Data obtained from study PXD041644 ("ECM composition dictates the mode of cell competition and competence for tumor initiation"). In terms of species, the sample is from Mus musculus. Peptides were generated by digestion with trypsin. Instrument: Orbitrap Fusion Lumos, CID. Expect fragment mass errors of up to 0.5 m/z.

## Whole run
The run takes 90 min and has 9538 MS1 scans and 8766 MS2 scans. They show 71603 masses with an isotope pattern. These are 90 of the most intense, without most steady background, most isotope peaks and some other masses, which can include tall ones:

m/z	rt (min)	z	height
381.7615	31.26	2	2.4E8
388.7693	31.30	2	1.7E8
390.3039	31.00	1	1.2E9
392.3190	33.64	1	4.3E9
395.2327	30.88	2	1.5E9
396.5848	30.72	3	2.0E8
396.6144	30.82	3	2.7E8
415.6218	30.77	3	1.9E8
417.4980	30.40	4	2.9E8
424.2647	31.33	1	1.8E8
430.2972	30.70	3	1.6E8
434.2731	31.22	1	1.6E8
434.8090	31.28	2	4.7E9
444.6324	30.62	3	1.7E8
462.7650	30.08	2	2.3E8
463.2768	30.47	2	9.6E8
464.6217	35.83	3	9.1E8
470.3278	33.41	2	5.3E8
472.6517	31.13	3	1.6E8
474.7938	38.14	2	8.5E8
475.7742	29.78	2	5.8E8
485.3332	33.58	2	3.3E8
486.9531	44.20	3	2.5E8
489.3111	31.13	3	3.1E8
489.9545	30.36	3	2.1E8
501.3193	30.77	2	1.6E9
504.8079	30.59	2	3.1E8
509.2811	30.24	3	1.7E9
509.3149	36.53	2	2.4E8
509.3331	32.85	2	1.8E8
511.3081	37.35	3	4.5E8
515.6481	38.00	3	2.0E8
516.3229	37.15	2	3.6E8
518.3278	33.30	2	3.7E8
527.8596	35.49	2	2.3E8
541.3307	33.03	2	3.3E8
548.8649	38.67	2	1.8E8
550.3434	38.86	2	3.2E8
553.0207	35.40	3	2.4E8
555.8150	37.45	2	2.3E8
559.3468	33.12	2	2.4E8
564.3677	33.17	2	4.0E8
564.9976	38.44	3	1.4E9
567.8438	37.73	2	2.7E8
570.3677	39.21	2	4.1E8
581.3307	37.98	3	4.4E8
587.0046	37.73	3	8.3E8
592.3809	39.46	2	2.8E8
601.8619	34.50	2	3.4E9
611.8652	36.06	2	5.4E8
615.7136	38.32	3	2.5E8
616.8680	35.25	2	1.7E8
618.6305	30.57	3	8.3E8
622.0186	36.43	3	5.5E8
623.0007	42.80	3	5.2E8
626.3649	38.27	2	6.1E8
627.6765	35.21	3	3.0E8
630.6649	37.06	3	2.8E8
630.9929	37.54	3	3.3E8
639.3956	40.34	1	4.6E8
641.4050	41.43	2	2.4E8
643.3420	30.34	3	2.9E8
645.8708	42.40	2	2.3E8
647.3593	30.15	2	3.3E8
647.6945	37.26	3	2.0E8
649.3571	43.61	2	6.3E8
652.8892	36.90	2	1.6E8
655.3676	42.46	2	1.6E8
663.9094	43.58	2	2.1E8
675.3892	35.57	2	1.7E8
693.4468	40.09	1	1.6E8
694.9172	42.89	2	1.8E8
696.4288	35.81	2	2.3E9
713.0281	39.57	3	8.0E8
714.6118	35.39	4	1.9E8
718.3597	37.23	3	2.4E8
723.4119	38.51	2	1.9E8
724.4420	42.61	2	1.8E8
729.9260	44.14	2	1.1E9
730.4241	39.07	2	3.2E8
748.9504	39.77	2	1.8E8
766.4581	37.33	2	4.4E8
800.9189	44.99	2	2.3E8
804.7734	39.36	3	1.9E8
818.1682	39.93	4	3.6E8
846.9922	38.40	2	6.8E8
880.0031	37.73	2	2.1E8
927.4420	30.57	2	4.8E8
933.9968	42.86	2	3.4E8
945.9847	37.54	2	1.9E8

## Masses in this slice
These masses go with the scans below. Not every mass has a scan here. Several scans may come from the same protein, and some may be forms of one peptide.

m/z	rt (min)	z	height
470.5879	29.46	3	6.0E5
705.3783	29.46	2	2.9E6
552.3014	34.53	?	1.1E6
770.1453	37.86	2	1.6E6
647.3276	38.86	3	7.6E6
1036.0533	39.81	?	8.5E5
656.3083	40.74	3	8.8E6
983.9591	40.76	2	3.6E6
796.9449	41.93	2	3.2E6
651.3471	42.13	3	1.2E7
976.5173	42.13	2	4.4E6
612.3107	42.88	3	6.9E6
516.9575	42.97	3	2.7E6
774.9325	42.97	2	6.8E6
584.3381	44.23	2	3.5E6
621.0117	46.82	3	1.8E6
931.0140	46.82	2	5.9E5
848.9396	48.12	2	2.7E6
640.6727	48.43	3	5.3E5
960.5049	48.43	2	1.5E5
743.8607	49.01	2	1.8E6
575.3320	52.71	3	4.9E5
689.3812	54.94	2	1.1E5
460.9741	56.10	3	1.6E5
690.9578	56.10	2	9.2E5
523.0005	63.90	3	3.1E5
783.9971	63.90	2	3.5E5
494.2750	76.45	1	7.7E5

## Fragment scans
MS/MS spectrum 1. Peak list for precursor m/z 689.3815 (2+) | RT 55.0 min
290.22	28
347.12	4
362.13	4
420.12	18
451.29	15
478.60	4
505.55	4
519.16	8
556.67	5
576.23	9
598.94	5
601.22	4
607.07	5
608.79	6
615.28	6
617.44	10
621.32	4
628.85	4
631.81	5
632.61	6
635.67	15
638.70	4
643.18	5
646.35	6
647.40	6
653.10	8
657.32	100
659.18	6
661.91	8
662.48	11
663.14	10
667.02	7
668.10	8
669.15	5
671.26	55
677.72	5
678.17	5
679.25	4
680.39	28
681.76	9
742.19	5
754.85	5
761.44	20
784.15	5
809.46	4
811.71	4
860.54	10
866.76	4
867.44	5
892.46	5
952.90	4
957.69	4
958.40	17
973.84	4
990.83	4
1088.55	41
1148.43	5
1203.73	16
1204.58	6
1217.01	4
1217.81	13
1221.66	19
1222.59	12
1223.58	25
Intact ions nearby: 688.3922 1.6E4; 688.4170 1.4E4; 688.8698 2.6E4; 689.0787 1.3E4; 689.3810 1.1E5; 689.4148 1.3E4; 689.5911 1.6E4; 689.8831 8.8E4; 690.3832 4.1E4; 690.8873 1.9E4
Peak labels: 290.22 -> y2, 617.44 -> y5, 958.40 -> y8, 420.12 -> b1, 761.44 -> b4, 860.54 -> b5, 1088.55 -> b7, 1203.73 -> b8, 680.39 -> prec-H2O^2, 1204.58 -> b8 iso1
Proposed sequence: (+304.21)-DVLEVLDDR, probability 0.99
Protein: Epidermal growth factor receptor kinase substrate 8-like protein 1 (Eps8l1, Q8R5F8)

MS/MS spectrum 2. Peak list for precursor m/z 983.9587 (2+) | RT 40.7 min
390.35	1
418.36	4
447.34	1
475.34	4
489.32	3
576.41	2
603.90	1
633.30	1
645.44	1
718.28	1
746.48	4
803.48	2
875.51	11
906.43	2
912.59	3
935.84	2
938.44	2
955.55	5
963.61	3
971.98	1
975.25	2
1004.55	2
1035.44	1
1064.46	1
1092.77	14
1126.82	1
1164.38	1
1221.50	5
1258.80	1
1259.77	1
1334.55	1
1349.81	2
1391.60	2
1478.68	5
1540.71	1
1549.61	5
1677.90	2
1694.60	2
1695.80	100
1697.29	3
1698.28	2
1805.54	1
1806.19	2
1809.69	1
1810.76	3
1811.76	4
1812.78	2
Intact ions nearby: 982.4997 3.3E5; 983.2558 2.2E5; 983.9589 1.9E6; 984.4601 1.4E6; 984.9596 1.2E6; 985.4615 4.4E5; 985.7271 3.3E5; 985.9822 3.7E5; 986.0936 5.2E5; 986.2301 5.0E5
Peak labels: 875.51 -> y7, 1221.50 -> y10, 1391.60 -> y12, 1478.68 -> y13, 1549.61 -> y14, 418.36 -> b1, 489.32 -> b2, 576.41 -> b3, 746.48 -> b5, 963.61 -> b7, 1092.77 -> b8, 1695.80 -> b13, 390.35 -> a1
Proposed sequence: (+304.21)-LASGLGC(+57.02)EPC(+57.02)AC(+57.02)DPR, probability 0.99
Protein: Laminin subunit beta-3 (Lamb3, Q61087)

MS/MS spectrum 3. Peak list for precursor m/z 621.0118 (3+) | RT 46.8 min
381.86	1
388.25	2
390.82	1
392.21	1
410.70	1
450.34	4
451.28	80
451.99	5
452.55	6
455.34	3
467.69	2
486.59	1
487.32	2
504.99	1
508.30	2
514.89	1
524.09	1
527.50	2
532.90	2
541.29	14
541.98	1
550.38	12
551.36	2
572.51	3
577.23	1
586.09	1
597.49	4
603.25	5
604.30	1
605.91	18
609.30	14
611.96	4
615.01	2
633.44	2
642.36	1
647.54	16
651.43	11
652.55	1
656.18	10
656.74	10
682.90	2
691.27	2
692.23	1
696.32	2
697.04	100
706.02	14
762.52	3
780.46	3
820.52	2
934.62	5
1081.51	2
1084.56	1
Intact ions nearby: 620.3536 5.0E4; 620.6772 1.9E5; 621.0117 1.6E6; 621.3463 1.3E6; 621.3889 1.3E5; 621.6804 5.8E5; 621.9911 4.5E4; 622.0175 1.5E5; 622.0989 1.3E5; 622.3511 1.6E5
Peak labels: 451.28 -> y1, 550.38 -> y2, 651.43 -> y3, 780.46 -> y4, 691.27 -> b4, 467.69 -> b6^2, 1081.51 -> b7, 541.29 -> b7^2, 605.91 -> b8^2, 656.74 -> b9^2, 706.02 -> b10^2, 633.44 -> y3-H2O, 762.52 -> y4-H2O, 455.34 -> y5-H2O^2, 647.54 -> b9-H2O^2, 697.04 -> b10-H2O^2, 615.01 -> prec-H2O^3, 551.36 -> y2 iso1, 652.55 -> y3 iso1, 692.23 -> b4 iso1
Proposed sequence: (+304.21)-SLGEENFETVK(+304.21), probability 0.99
Protein: Matrilin-2 (Matn2, O08746)

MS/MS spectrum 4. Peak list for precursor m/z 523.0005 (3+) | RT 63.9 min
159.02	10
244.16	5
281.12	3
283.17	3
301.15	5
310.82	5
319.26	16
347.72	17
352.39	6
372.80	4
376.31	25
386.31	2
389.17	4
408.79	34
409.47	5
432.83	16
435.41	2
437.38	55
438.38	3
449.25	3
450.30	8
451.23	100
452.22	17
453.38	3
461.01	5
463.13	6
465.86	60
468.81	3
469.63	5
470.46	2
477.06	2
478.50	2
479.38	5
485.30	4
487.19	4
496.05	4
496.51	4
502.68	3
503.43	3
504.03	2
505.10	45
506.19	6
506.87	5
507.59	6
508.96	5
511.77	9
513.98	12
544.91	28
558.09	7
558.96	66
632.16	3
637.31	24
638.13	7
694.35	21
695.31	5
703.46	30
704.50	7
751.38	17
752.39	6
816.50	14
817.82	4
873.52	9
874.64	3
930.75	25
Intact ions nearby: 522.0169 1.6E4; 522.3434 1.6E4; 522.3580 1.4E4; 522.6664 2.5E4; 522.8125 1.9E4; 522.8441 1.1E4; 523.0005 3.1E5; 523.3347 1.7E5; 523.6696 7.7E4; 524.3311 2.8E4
Peak labels: 451.23 -> y1, 637.31 -> y2, 319.26 -> y2^2, 694.35 -> y3, 347.72 -> y3^2, 751.38 -> y4, 376.31 -> y4^2, 432.83 -> y5^2, 703.46 -> b4, 816.50 -> b5, 408.79 -> b5^2, 873.52 -> b6, 437.38 -> b6^2, 465.86 -> b7^2, 558.96 -> b8^2, 159.02 -> imm(W), 452.22 -> y1 iso1, 638.13 -> y2 iso1, 695.31 -> y3 iso1, 704.50 -> b4 iso1, 752.39 -> y4 iso1, 874.64 -> b6 iso1
Proposed sequence: (+304.21)-TLLAIGGWK(+304.21), probability 0.99
Protein: Chitinase-like protein 3 (Chil3, O35744) (or a close relative)

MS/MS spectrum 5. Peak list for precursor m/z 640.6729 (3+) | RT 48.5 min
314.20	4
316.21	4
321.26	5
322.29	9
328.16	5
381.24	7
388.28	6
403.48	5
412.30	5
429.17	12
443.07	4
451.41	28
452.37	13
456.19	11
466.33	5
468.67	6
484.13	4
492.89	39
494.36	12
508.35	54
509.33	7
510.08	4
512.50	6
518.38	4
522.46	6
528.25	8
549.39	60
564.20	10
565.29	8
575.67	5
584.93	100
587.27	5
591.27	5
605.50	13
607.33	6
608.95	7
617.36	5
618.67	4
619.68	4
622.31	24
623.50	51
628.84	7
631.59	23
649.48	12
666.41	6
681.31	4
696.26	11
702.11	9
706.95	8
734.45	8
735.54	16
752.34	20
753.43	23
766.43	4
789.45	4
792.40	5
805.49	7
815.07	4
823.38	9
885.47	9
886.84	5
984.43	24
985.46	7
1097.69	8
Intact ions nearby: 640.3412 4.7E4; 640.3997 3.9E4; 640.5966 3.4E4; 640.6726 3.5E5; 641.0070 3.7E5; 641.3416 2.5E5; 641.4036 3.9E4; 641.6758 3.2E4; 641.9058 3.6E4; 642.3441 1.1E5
Peak labels: 451.41 -> y1, 508.35 -> y2, 623.50 -> y3, 752.34 -> y4, 823.38 -> y5, 518.38 -> y7^2, 681.31 -> b3, 885.47 -> b5, 984.43 -> b6, 492.89 -> b6^2, 1097.69 -> b7, 549.39 -> b7^2, 584.93 -> b8^2, 649.48 -> b9^2, 706.95 -> b10^2, 735.54 -> b11^2, 605.50 -> y3-H2O, 734.45 -> y4-H2O, 805.49 -> y5-H2O, 509.33 -> y2 iso1, 985.46 -> b6 iso1
Proposed sequence: (+304.21)-C(+57.02)SEGFVLAEDGK(+304.21), probability 0.99
Protein: Matrilin-2 (Matn2, O08746)

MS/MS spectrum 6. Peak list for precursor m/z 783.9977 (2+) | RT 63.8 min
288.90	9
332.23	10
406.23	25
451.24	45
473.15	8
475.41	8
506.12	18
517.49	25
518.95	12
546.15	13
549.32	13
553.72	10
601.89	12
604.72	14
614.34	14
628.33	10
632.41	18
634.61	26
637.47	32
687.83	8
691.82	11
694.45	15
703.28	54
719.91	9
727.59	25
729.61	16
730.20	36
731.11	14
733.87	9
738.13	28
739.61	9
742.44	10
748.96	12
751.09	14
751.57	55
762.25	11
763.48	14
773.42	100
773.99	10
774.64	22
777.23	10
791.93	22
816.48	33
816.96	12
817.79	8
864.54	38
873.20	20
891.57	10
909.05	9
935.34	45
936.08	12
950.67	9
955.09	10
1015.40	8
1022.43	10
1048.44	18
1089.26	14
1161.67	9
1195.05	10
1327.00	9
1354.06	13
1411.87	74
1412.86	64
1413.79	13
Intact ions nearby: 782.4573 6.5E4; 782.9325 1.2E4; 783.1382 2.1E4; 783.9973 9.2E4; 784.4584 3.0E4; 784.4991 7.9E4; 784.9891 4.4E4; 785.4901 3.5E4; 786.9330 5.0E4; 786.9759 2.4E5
Same neutral mass as scan 4, in a different charge state and at about the same time. The peaks in common include that scan's b4, b5, y1, y2, y3 and y4.
Peak labels: 451.24 -> y1, 637.47 -> y2, 694.45 -> y3, 751.57 -> y4, 864.54 -> y5, 935.34 -> y6, 1048.44 -> y7, 1161.67 -> y8, 406.23 -> b1, 632.41 -> b3, 703.28 -> b4, 816.48 -> b5, 614.34 -> b3-H2O
Proposed sequence: (+304.21)-TLLAIGGWK(+304.21), probability 0.99
Protein: Chitinase-like protein 3 (Chil3, O35744) (or a close relative)

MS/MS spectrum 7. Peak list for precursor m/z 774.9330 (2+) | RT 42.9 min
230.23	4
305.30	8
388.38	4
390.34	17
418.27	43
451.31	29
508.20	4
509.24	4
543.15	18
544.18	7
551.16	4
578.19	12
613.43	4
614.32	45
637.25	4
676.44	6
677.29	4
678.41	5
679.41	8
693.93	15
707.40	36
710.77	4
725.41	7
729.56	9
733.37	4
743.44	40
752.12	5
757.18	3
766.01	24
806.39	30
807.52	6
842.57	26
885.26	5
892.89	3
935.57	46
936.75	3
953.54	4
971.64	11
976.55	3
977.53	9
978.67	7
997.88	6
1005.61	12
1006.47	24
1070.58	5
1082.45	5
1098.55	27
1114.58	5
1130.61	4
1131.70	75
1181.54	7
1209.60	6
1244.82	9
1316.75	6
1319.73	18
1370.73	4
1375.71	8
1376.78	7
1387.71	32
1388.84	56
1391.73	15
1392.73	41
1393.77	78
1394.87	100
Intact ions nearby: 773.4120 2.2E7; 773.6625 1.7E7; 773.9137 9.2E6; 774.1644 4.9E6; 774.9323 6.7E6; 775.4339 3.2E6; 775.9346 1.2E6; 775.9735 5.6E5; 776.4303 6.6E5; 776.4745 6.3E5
Peak labels: 451.31 -> y1, 614.32 -> y2, 743.44 -> y3, 842.57 -> y4, 971.64 -> y5, 1131.70 -> y6, 418.27 -> b1, 578.19 -> b2, 707.40 -> b3, 806.39 -> b4, 935.57 -> b5, 1098.55 -> b6, 725.41 -> y3-H2O, 953.54 -> y5-H2O, 1114.58 -> y6-NH3, 390.34 -> a1, 679.41 -> a3, 1070.58 -> a6, 766.01 -> prec-H2O^2, 807.52 -> b4 iso1, 936.75 -> b5 iso1
Proposed sequence: (+304.21)-IC(+57.02)EVEYK(+304.21), probability 0.99
Protein: Deoxynucleoside triphosphate triphosphohydrolase SAMHD1 (Samhd1, Q60710)

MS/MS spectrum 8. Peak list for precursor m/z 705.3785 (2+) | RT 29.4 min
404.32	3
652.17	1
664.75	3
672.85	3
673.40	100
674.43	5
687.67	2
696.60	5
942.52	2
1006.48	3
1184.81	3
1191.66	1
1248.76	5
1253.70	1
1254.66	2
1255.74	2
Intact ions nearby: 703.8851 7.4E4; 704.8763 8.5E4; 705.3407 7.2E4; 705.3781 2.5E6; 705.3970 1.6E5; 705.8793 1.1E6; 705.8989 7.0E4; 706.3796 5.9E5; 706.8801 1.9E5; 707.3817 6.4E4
Peak labels: 1006.48 -> y8, 404.32 -> b1, 696.60 -> prec-H2O^2
Proposed sequence: (+304.21)-VTM(+15.99)QNLNNR, probability 0.90
Protein: Keratin, type I cytoskeletal 28 (Krt28, A6BLY7) (or a close relative)

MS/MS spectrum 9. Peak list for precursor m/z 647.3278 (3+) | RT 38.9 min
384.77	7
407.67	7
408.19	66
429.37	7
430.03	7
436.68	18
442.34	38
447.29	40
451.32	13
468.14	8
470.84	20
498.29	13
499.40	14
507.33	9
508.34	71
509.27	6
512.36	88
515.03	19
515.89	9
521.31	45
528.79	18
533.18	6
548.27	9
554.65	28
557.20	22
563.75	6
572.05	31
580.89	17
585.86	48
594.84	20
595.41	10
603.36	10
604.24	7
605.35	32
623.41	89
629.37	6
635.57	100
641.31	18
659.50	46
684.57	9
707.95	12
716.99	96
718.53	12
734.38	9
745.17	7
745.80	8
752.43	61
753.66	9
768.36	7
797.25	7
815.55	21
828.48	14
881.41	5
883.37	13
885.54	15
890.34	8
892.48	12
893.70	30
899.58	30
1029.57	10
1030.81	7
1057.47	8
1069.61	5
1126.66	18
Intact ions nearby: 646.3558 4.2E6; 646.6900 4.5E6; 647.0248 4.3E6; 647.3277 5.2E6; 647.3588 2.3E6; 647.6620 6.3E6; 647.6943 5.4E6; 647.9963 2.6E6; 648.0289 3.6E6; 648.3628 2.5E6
Peak labels: 451.32 -> y1, 508.34 -> y2, 623.41 -> y3, 752.43 -> y4, 899.58 -> y5, 1057.47 -> y7, 605.35 -> b2, 768.36 -> b3, 384.77 -> b3^2, 883.37 -> b4, 442.34 -> b4^2, 470.84 -> b5^2, 521.31 -> b6^2, 594.84 -> b7^2, 659.50 -> b8^2, 716.99 -> b9^2, 745.80 -> b10^2, 734.38 -> y4-H2O, 881.41 -> y5-H2O, 512.36 -> b6-H2O^2, 585.86 -> b7-H2O^2, 707.95 -> b9-H2O^2, 641.31 -> prec-H2O^3, 509.27 -> y2 iso1
Proposed sequence: (+304.21)-YHYN(+0.98)GTFEDGK(+304.21), probability 0.99
Protein: Peptidyl-prolyl cis-trans isomerase FKBP10 (Fkbp10, Q61576)

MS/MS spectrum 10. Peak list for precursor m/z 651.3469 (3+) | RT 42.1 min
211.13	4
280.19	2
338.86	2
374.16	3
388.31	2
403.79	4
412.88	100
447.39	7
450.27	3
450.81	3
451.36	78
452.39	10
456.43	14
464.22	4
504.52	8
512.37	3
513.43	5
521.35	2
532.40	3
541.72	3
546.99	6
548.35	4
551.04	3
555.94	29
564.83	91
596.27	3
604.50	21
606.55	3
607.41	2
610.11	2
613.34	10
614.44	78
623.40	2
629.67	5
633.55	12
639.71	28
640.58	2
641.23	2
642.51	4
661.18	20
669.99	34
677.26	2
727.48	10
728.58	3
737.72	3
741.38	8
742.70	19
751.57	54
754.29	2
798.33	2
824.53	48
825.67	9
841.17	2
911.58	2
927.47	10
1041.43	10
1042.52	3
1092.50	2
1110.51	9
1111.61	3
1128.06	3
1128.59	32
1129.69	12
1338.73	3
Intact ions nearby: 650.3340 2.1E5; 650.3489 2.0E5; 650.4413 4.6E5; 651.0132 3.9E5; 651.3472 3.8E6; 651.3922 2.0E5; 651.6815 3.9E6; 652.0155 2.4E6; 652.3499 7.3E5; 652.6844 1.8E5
Peak labels: 451.36 -> y1, 614.44 -> y2, 727.48 -> y3, 824.53 -> y4, 412.88 -> y4^2, 911.58 -> y5, 456.43 -> y5^2, 513.43 -> y6^2, 606.55 -> y8^2, 741.38 -> b4, 798.33 -> b5, 927.47 -> b6, 464.22 -> b6^2, 1041.43 -> b7, 521.35 -> b7^2, 1128.59 -> b8, 564.83 -> b8^2, 613.34 -> b9^2, 1338.73 -> b10, 669.99 -> b10^2, 751.57 -> b11^2, 512.37 -> b7-H2O^2, 1110.51 -> b8-H2O, 555.94 -> b8-H2O^2, 604.50 -> b9-H2O^2, 452.39 -> y1 iso1, 728.58 -> y3 iso1, 825.67 -> y4 iso1, 1042.52 -> b7 iso1, 1111.61 -> b8-H2O iso1, 1129.69 -> b8 iso1
Proposed sequence: (+304.21)-DGYTGENSPLYK(+304.21), probability 0.99
Protein: Chitinase-like protein 3 (Chil3, O35744)

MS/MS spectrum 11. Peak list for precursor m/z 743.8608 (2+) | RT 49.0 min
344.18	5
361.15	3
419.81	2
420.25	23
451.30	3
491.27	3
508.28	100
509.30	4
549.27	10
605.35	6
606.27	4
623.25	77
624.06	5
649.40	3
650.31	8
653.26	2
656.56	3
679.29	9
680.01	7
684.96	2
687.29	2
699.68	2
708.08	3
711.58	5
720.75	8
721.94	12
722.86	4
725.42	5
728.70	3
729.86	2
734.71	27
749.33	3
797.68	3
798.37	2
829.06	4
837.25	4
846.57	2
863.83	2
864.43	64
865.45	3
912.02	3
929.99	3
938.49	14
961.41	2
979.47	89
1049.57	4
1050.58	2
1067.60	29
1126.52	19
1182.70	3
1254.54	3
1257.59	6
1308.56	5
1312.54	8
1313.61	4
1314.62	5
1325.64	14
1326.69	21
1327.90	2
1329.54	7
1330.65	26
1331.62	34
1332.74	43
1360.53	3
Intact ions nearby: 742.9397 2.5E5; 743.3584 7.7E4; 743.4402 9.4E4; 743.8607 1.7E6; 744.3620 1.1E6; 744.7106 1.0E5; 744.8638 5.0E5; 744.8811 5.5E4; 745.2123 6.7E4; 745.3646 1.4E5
Peak labels: 361.15 -> y2, 508.28 -> y3, 623.25 -> y4, 938.49 -> y7, 1067.60 -> y8, 420.25 -> b1, 549.27 -> b2, 650.31 -> b3, 749.33 -> b4, 864.43 -> b5, 979.47 -> b6, 1126.52 -> b7, 1312.54 -> b8, 344.18 -> y2-NH3, 491.27 -> y3-NH3, 605.35 -> y4-H2O, 961.41 -> b6-H2O, 734.71 -> prec-H2O^2, 509.30 -> y3 iso1, 624.06 -> y4 iso1, 865.45 -> b5 iso1, 1313.61 -> b8 iso1
Proposed sequence: (+304.21)-DETVDDFWR, probability 0.99
Protein: Receptor-type tyrosine-protein phosphatase C (Ptprc, P06800)

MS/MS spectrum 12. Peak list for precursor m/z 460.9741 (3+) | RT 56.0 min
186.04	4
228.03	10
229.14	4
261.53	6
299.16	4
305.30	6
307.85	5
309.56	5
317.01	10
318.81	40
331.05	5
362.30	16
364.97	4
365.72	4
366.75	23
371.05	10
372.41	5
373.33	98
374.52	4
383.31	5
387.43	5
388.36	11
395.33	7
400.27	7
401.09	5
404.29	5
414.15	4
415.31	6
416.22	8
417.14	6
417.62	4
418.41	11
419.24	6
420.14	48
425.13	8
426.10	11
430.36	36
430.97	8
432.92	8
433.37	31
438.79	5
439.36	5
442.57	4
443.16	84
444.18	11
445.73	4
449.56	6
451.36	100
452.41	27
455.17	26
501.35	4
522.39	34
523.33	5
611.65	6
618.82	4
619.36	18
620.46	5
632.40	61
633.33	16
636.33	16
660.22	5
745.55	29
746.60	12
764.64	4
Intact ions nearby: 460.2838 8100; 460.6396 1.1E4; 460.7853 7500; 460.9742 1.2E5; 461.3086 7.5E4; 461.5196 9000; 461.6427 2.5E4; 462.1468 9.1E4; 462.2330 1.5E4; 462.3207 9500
Peak labels: 451.36 -> y1, 522.39 -> y2, 636.33 -> y3, 318.81 -> y3^2, 418.41 -> b1, 632.40 -> b3, 745.55 -> b4, 373.33 -> b4^2, 430.36 -> b5^2, 433.37 -> y1-H2O, 619.36 -> y3-NH3, 501.35 -> b2-H2O, 455.17 -> prec-H2O^3, 452.41 -> y1 iso1, 523.33 -> y2 iso1, 620.46 -> y3-NH3 iso1, 633.33 -> b3 iso1, 746.60 -> b4 iso1
Proposed sequence: (+304.21)-LTLLNAK(+304.21), probability 0.95
Protein: Mimecan (Ogn, Q62000)

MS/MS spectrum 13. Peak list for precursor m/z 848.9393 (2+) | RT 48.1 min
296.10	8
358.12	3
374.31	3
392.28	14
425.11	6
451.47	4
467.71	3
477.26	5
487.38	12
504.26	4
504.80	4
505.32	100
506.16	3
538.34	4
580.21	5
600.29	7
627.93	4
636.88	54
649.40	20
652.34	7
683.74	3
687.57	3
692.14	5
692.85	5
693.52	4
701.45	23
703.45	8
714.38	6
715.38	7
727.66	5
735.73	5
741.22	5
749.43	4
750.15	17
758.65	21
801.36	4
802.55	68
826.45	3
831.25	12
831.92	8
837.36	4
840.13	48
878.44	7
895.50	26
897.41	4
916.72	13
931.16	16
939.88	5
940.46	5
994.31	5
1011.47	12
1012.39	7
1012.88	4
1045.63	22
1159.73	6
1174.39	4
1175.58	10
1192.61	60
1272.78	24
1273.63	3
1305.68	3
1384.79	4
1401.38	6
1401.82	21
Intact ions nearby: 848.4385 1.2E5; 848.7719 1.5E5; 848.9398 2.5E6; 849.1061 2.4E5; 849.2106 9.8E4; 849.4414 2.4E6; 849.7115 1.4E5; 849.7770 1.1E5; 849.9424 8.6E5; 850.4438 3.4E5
Peak labels: 296.10 -> y2, 425.11 -> y3, 538.34 -> y4, 652.34 -> y5, 895.50 -> y7, 1192.61 -> y10, 1305.68 -> y11, 392.28 -> b1, 505.32 -> b2, 703.45 -> b4, 802.55 -> b5, 916.72 -> b6, 1045.63 -> b7, 1159.73 -> b8, 1272.78 -> b9, 1401.82 -> b10, 878.44 -> y7-NH3, 1175.58 -> y10-NH3, 487.38 -> b2-H2O, 1384.79 -> b10-NH3, 840.13 -> prec-H2O^2, 506.16 -> b2 iso1, 1273.63 -> b9 iso1
Proposed sequence: (+304.21)-SIPTVNENLENY, probability 0.99
Protein: Lumican (Lum, P51885)

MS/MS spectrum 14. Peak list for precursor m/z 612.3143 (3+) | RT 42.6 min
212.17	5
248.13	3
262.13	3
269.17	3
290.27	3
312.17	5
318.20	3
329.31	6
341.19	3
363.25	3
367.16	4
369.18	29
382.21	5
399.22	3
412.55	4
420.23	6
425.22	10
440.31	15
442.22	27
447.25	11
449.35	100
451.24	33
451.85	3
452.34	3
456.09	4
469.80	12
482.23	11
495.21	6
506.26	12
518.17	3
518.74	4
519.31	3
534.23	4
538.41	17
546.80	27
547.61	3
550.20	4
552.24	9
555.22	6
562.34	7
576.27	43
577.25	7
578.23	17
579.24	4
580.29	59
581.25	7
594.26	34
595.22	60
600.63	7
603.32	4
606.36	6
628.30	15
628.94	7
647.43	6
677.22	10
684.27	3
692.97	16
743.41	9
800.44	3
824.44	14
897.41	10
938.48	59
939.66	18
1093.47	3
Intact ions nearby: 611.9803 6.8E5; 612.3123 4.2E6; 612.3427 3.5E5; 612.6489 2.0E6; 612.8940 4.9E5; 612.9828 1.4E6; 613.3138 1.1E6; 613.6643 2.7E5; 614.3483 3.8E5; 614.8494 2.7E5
Peak labels: 451.24 -> y1, 580.29 -> y2, 743.41 -> y3, 800.44 -> y4, 897.41 -> y5, 449.35 -> y5^2, 506.26 -> y6^2, 420.23 -> b1, 677.22 -> b3, 824.44 -> b4, 938.48 -> b5, 469.80 -> b5^2, 518.17 -> b6^2, 546.80 -> b7^2, 628.30 -> b8^2, 692.97 -> b9^2, 562.34 -> y2-H2O, 440.31 -> y5-H2O^2, 581.25 -> y2 iso1, 939.66 -> b5 iso1
Proposed sequence: (+304.21)-DPC(+57.02)FNPGYEK(+304.21), probability 0.99
Protein: Ectonucleoside triphosphate diphosphohydrolase 1 (Entpd1, P55772)

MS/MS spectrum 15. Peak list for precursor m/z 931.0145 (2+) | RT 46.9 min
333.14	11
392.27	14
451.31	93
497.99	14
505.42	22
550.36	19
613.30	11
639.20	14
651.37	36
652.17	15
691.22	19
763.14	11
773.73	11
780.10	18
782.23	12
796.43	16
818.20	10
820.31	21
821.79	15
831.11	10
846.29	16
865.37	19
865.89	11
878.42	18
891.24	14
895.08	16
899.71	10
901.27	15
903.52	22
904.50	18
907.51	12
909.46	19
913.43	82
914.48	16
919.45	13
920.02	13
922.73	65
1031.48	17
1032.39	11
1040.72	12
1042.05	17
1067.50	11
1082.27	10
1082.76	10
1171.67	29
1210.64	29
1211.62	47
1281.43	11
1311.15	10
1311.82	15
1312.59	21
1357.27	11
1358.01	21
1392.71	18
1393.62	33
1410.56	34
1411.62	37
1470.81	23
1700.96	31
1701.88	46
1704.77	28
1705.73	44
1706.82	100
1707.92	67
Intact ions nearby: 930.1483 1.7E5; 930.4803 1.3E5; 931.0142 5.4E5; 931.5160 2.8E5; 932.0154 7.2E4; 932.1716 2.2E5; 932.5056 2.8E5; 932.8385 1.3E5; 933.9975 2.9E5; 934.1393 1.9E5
The same neutral mass as scan 3, in a different charge state and at about the same time. Shared peaks include scan 3's b4, y1, y2 and y3.
Peak labels: 451.31 -> y1, 550.36 -> y2, 651.37 -> y3, 392.27 -> b1, 505.42 -> b2, 691.22 -> b4, 820.31 -> b5, 1210.64 -> b8, 1410.56 -> b10, 909.46 -> y5-H2O, 1392.71 -> b10-H2O, 1393.62 -> b10-NH3, 652.17 -> y3 iso1, 1411.62 -> b10 iso1
Proposed sequence: (+304.21)-SLGEENFETVK(+304.21), probability 0.99
Protein: Matrilin-2 (Matn2, O08746)

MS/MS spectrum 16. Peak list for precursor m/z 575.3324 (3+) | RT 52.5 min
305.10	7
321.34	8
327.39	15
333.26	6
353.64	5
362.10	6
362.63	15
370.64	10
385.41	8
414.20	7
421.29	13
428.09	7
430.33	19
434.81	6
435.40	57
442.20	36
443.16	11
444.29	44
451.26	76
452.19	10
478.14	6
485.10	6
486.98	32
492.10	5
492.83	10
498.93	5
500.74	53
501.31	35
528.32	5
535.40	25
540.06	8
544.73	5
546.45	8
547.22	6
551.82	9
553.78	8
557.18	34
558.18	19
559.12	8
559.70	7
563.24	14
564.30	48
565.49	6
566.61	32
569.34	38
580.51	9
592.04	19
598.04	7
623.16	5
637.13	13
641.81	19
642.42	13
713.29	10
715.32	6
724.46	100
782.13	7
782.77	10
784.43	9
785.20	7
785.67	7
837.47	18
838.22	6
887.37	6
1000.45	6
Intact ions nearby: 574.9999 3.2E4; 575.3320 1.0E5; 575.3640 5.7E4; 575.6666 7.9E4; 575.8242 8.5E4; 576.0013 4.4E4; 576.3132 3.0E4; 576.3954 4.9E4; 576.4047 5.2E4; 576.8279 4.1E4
Peak labels: 451.26 -> y1, 564.30 -> y2, 724.46 -> y3, 837.47 -> y4, 492.83 -> y5^2, 641.81 -> y8^2, 442.20 -> b1, 327.39 -> b3^2, 370.64 -> b4^2, 887.37 -> b5, 444.29 -> b5^2, 1000.45 -> b6, 500.74 -> b6^2, 435.40 -> b5-H2O^2, 414.20 -> a1, 569.34 -> prec-H2O^3, 443.16 -> b1 iso1, 452.19 -> y1 iso1, 565.49 -> y2 iso1
Proposed sequence: (+304.21)-HPNSFIC(+57.02)LK(+304.21), probability 0.99
Protein: Mimecan (Ogn, Q62000)

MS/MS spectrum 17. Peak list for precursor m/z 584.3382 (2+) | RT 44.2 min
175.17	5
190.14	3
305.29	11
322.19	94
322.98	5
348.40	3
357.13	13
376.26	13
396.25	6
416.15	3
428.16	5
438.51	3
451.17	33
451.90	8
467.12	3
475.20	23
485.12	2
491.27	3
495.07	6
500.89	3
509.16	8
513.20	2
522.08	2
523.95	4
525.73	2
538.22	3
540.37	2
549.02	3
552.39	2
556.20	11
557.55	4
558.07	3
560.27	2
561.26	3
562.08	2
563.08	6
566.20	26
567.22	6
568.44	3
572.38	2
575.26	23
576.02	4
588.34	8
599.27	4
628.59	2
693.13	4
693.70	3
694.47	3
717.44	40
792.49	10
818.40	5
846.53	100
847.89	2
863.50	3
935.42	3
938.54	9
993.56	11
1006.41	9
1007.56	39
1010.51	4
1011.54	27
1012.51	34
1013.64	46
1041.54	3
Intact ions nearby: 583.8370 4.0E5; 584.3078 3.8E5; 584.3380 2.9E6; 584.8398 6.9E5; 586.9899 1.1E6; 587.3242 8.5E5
Peak labels: 175.17 -> y1, 322.19 -> y2, 451.17 -> y3, 792.49 -> y6, 376.26 -> b1, 475.20 -> b2, 588.34 -> b3, 717.44 -> b4, 846.53 -> b5, 993.56 -> b6, 575.26 -> prec-H2O^2
Proposed sequence: (+304.21)-AVIEEFR, probability 0.95
Protein: Signal transducer and transcription activator 6 (Stat6, P52633)

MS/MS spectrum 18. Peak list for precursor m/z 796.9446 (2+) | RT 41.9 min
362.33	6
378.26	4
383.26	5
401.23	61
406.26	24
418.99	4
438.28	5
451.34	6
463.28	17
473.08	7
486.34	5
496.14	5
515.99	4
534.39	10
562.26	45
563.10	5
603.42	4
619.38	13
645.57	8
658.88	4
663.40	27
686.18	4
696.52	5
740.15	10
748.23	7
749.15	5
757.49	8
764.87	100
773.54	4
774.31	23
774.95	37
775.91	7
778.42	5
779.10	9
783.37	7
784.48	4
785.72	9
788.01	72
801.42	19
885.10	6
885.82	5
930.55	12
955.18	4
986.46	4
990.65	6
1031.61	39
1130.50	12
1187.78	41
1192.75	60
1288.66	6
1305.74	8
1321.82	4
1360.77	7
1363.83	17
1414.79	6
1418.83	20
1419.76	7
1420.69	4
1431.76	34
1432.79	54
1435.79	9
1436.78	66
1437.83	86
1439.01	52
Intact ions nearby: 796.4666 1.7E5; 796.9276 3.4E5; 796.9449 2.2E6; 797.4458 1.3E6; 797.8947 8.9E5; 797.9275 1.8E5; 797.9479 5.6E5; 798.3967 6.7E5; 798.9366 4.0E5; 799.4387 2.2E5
Peak labels: 401.23 -> y3, 603.42 -> y5, 801.42 -> y7, 930.55 -> y8, 1031.61 -> y9, 1130.50 -> y10, 1187.78 -> y11, 406.26 -> b1, 463.28 -> b2, 562.26 -> b3, 663.40 -> b4, 990.65 -> b7, 1192.75 -> b9, 1305.74 -> b10, 1418.83 -> b11, 383.26 -> y3-H2O, 783.37 -> y7-H2O, 645.57 -> b4-H2O, 774.31 -> b5-H2O, 378.26 -> a1, 534.39 -> a3, 788.01 -> prec-H2O^2, 563.10 -> b3 iso1, 1419.76 -> b11 iso1
Proposed sequence: (+304.21)-TGVTEPTSDILR, probability 0.99
Protein: Mast cell protease 4 (Mcpt4, Q3UN88)

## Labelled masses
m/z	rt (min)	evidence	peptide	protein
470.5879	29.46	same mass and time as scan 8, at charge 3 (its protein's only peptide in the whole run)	(+304.21)-VTM(+15.99)QNLNNR	Krt28 (or a close relative) (rests on one peptide)
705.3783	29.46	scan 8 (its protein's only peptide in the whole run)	(+304.21)-VTM(+15.99)QNLNNR	Krt28 (or a close relative) (rests on one peptide)
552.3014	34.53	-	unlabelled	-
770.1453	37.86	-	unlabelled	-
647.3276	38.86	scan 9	(+304.21)-YHYN(+0.98)GTFEDGK(+304.21)	Fkbp10
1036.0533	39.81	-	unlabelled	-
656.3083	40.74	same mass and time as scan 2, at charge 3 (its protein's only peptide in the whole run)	(+304.21)-LASGLGC(+57.02)EPC(+57.02)AC(+57.02)DPR	Lamb3 (rests on one peptide)
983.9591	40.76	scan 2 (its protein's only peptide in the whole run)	(+304.21)-LASGLGC(+57.02)EPC(+57.02)AC(+57.02)DPR	Lamb3 (rests on one peptide)
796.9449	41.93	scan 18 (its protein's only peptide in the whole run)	(+304.21)-TGVTEPTSDILR	Mcpt4 (rests on one peptide)
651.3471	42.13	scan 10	(+304.21)-DGYTGENSPLYK(+304.21)	Chil3
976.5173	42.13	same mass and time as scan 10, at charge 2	(+304.21)-DGYTGENSPLYK(+304.21)	Chil3
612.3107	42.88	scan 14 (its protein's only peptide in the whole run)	(+304.21)-DPC(+57.02)FNPGYEK(+304.21)	Entpd1 (rests on one peptide)
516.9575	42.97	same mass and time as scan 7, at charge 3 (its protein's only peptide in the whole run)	(+304.21)-IC(+57.02)EVEYK(+304.21)	Samhd1 (rests on one peptide)
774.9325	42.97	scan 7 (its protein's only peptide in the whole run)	(+304.21)-IC(+57.02)EVEYK(+304.21)	Samhd1 (rests on one peptide)
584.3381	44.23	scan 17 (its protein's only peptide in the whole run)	(+304.21)-AVIEEFR	Stat6 (rests on one peptide)
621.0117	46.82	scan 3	(+304.21)-SLGEENFETVK(+304.21)	Matn2
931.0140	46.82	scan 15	(+304.21)-SLGEENFETVK(+304.21)	Matn2
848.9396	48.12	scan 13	(+304.21)-SIPTVNENLENY	Lum
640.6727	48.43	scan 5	(+304.21)-C(+57.02)SEGFVLAEDGK(+304.21)	Matn2
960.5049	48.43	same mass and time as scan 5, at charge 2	(+304.21)-C(+57.02)SEGFVLAEDGK(+304.21)	Matn2
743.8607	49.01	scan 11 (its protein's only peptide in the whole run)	(+304.21)-DETVDDFWR	Ptprc (rests on one peptide)
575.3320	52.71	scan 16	(+304.21)-HPNSFIC(+57.02)LK(+304.21)	Ogn
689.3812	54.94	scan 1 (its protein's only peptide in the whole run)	(+304.21)-DVLEVLDDR	Eps8l1 (rests on one peptide)
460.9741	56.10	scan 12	(+304.21)-LTLLNAK(+304.21)	Ogn
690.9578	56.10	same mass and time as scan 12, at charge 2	(+304.21)-LTLLNAK(+304.21)	Ogn
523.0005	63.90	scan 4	(+304.21)-TLLAIGGWK(+304.21)	Chil3 (or a close relative)
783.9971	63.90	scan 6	(+304.21)-TLLAIGGWK(+304.21)	Chil3 (or a close relative)
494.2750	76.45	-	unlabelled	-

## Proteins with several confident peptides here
- Scans 3, 5 and 15: 2 peptides of Matrilin-2 (Matn2, O08746). These scans cover residues 633-644 and 665-675 of its 956 residues.
- Scans 4, 6 and 10: 2 peptides of Chitinase-like protein 3 (Chil3, O35744). These scans cover residues 92-100 and 219-230 of its 398 residues. 1 of the peptides could also come from a close relative.
- Scans 12 and 16: 2 peptides of Mimecan (Ogn, Q62000). These scans cover residues 189-195 and 282-290 of its 298 residues.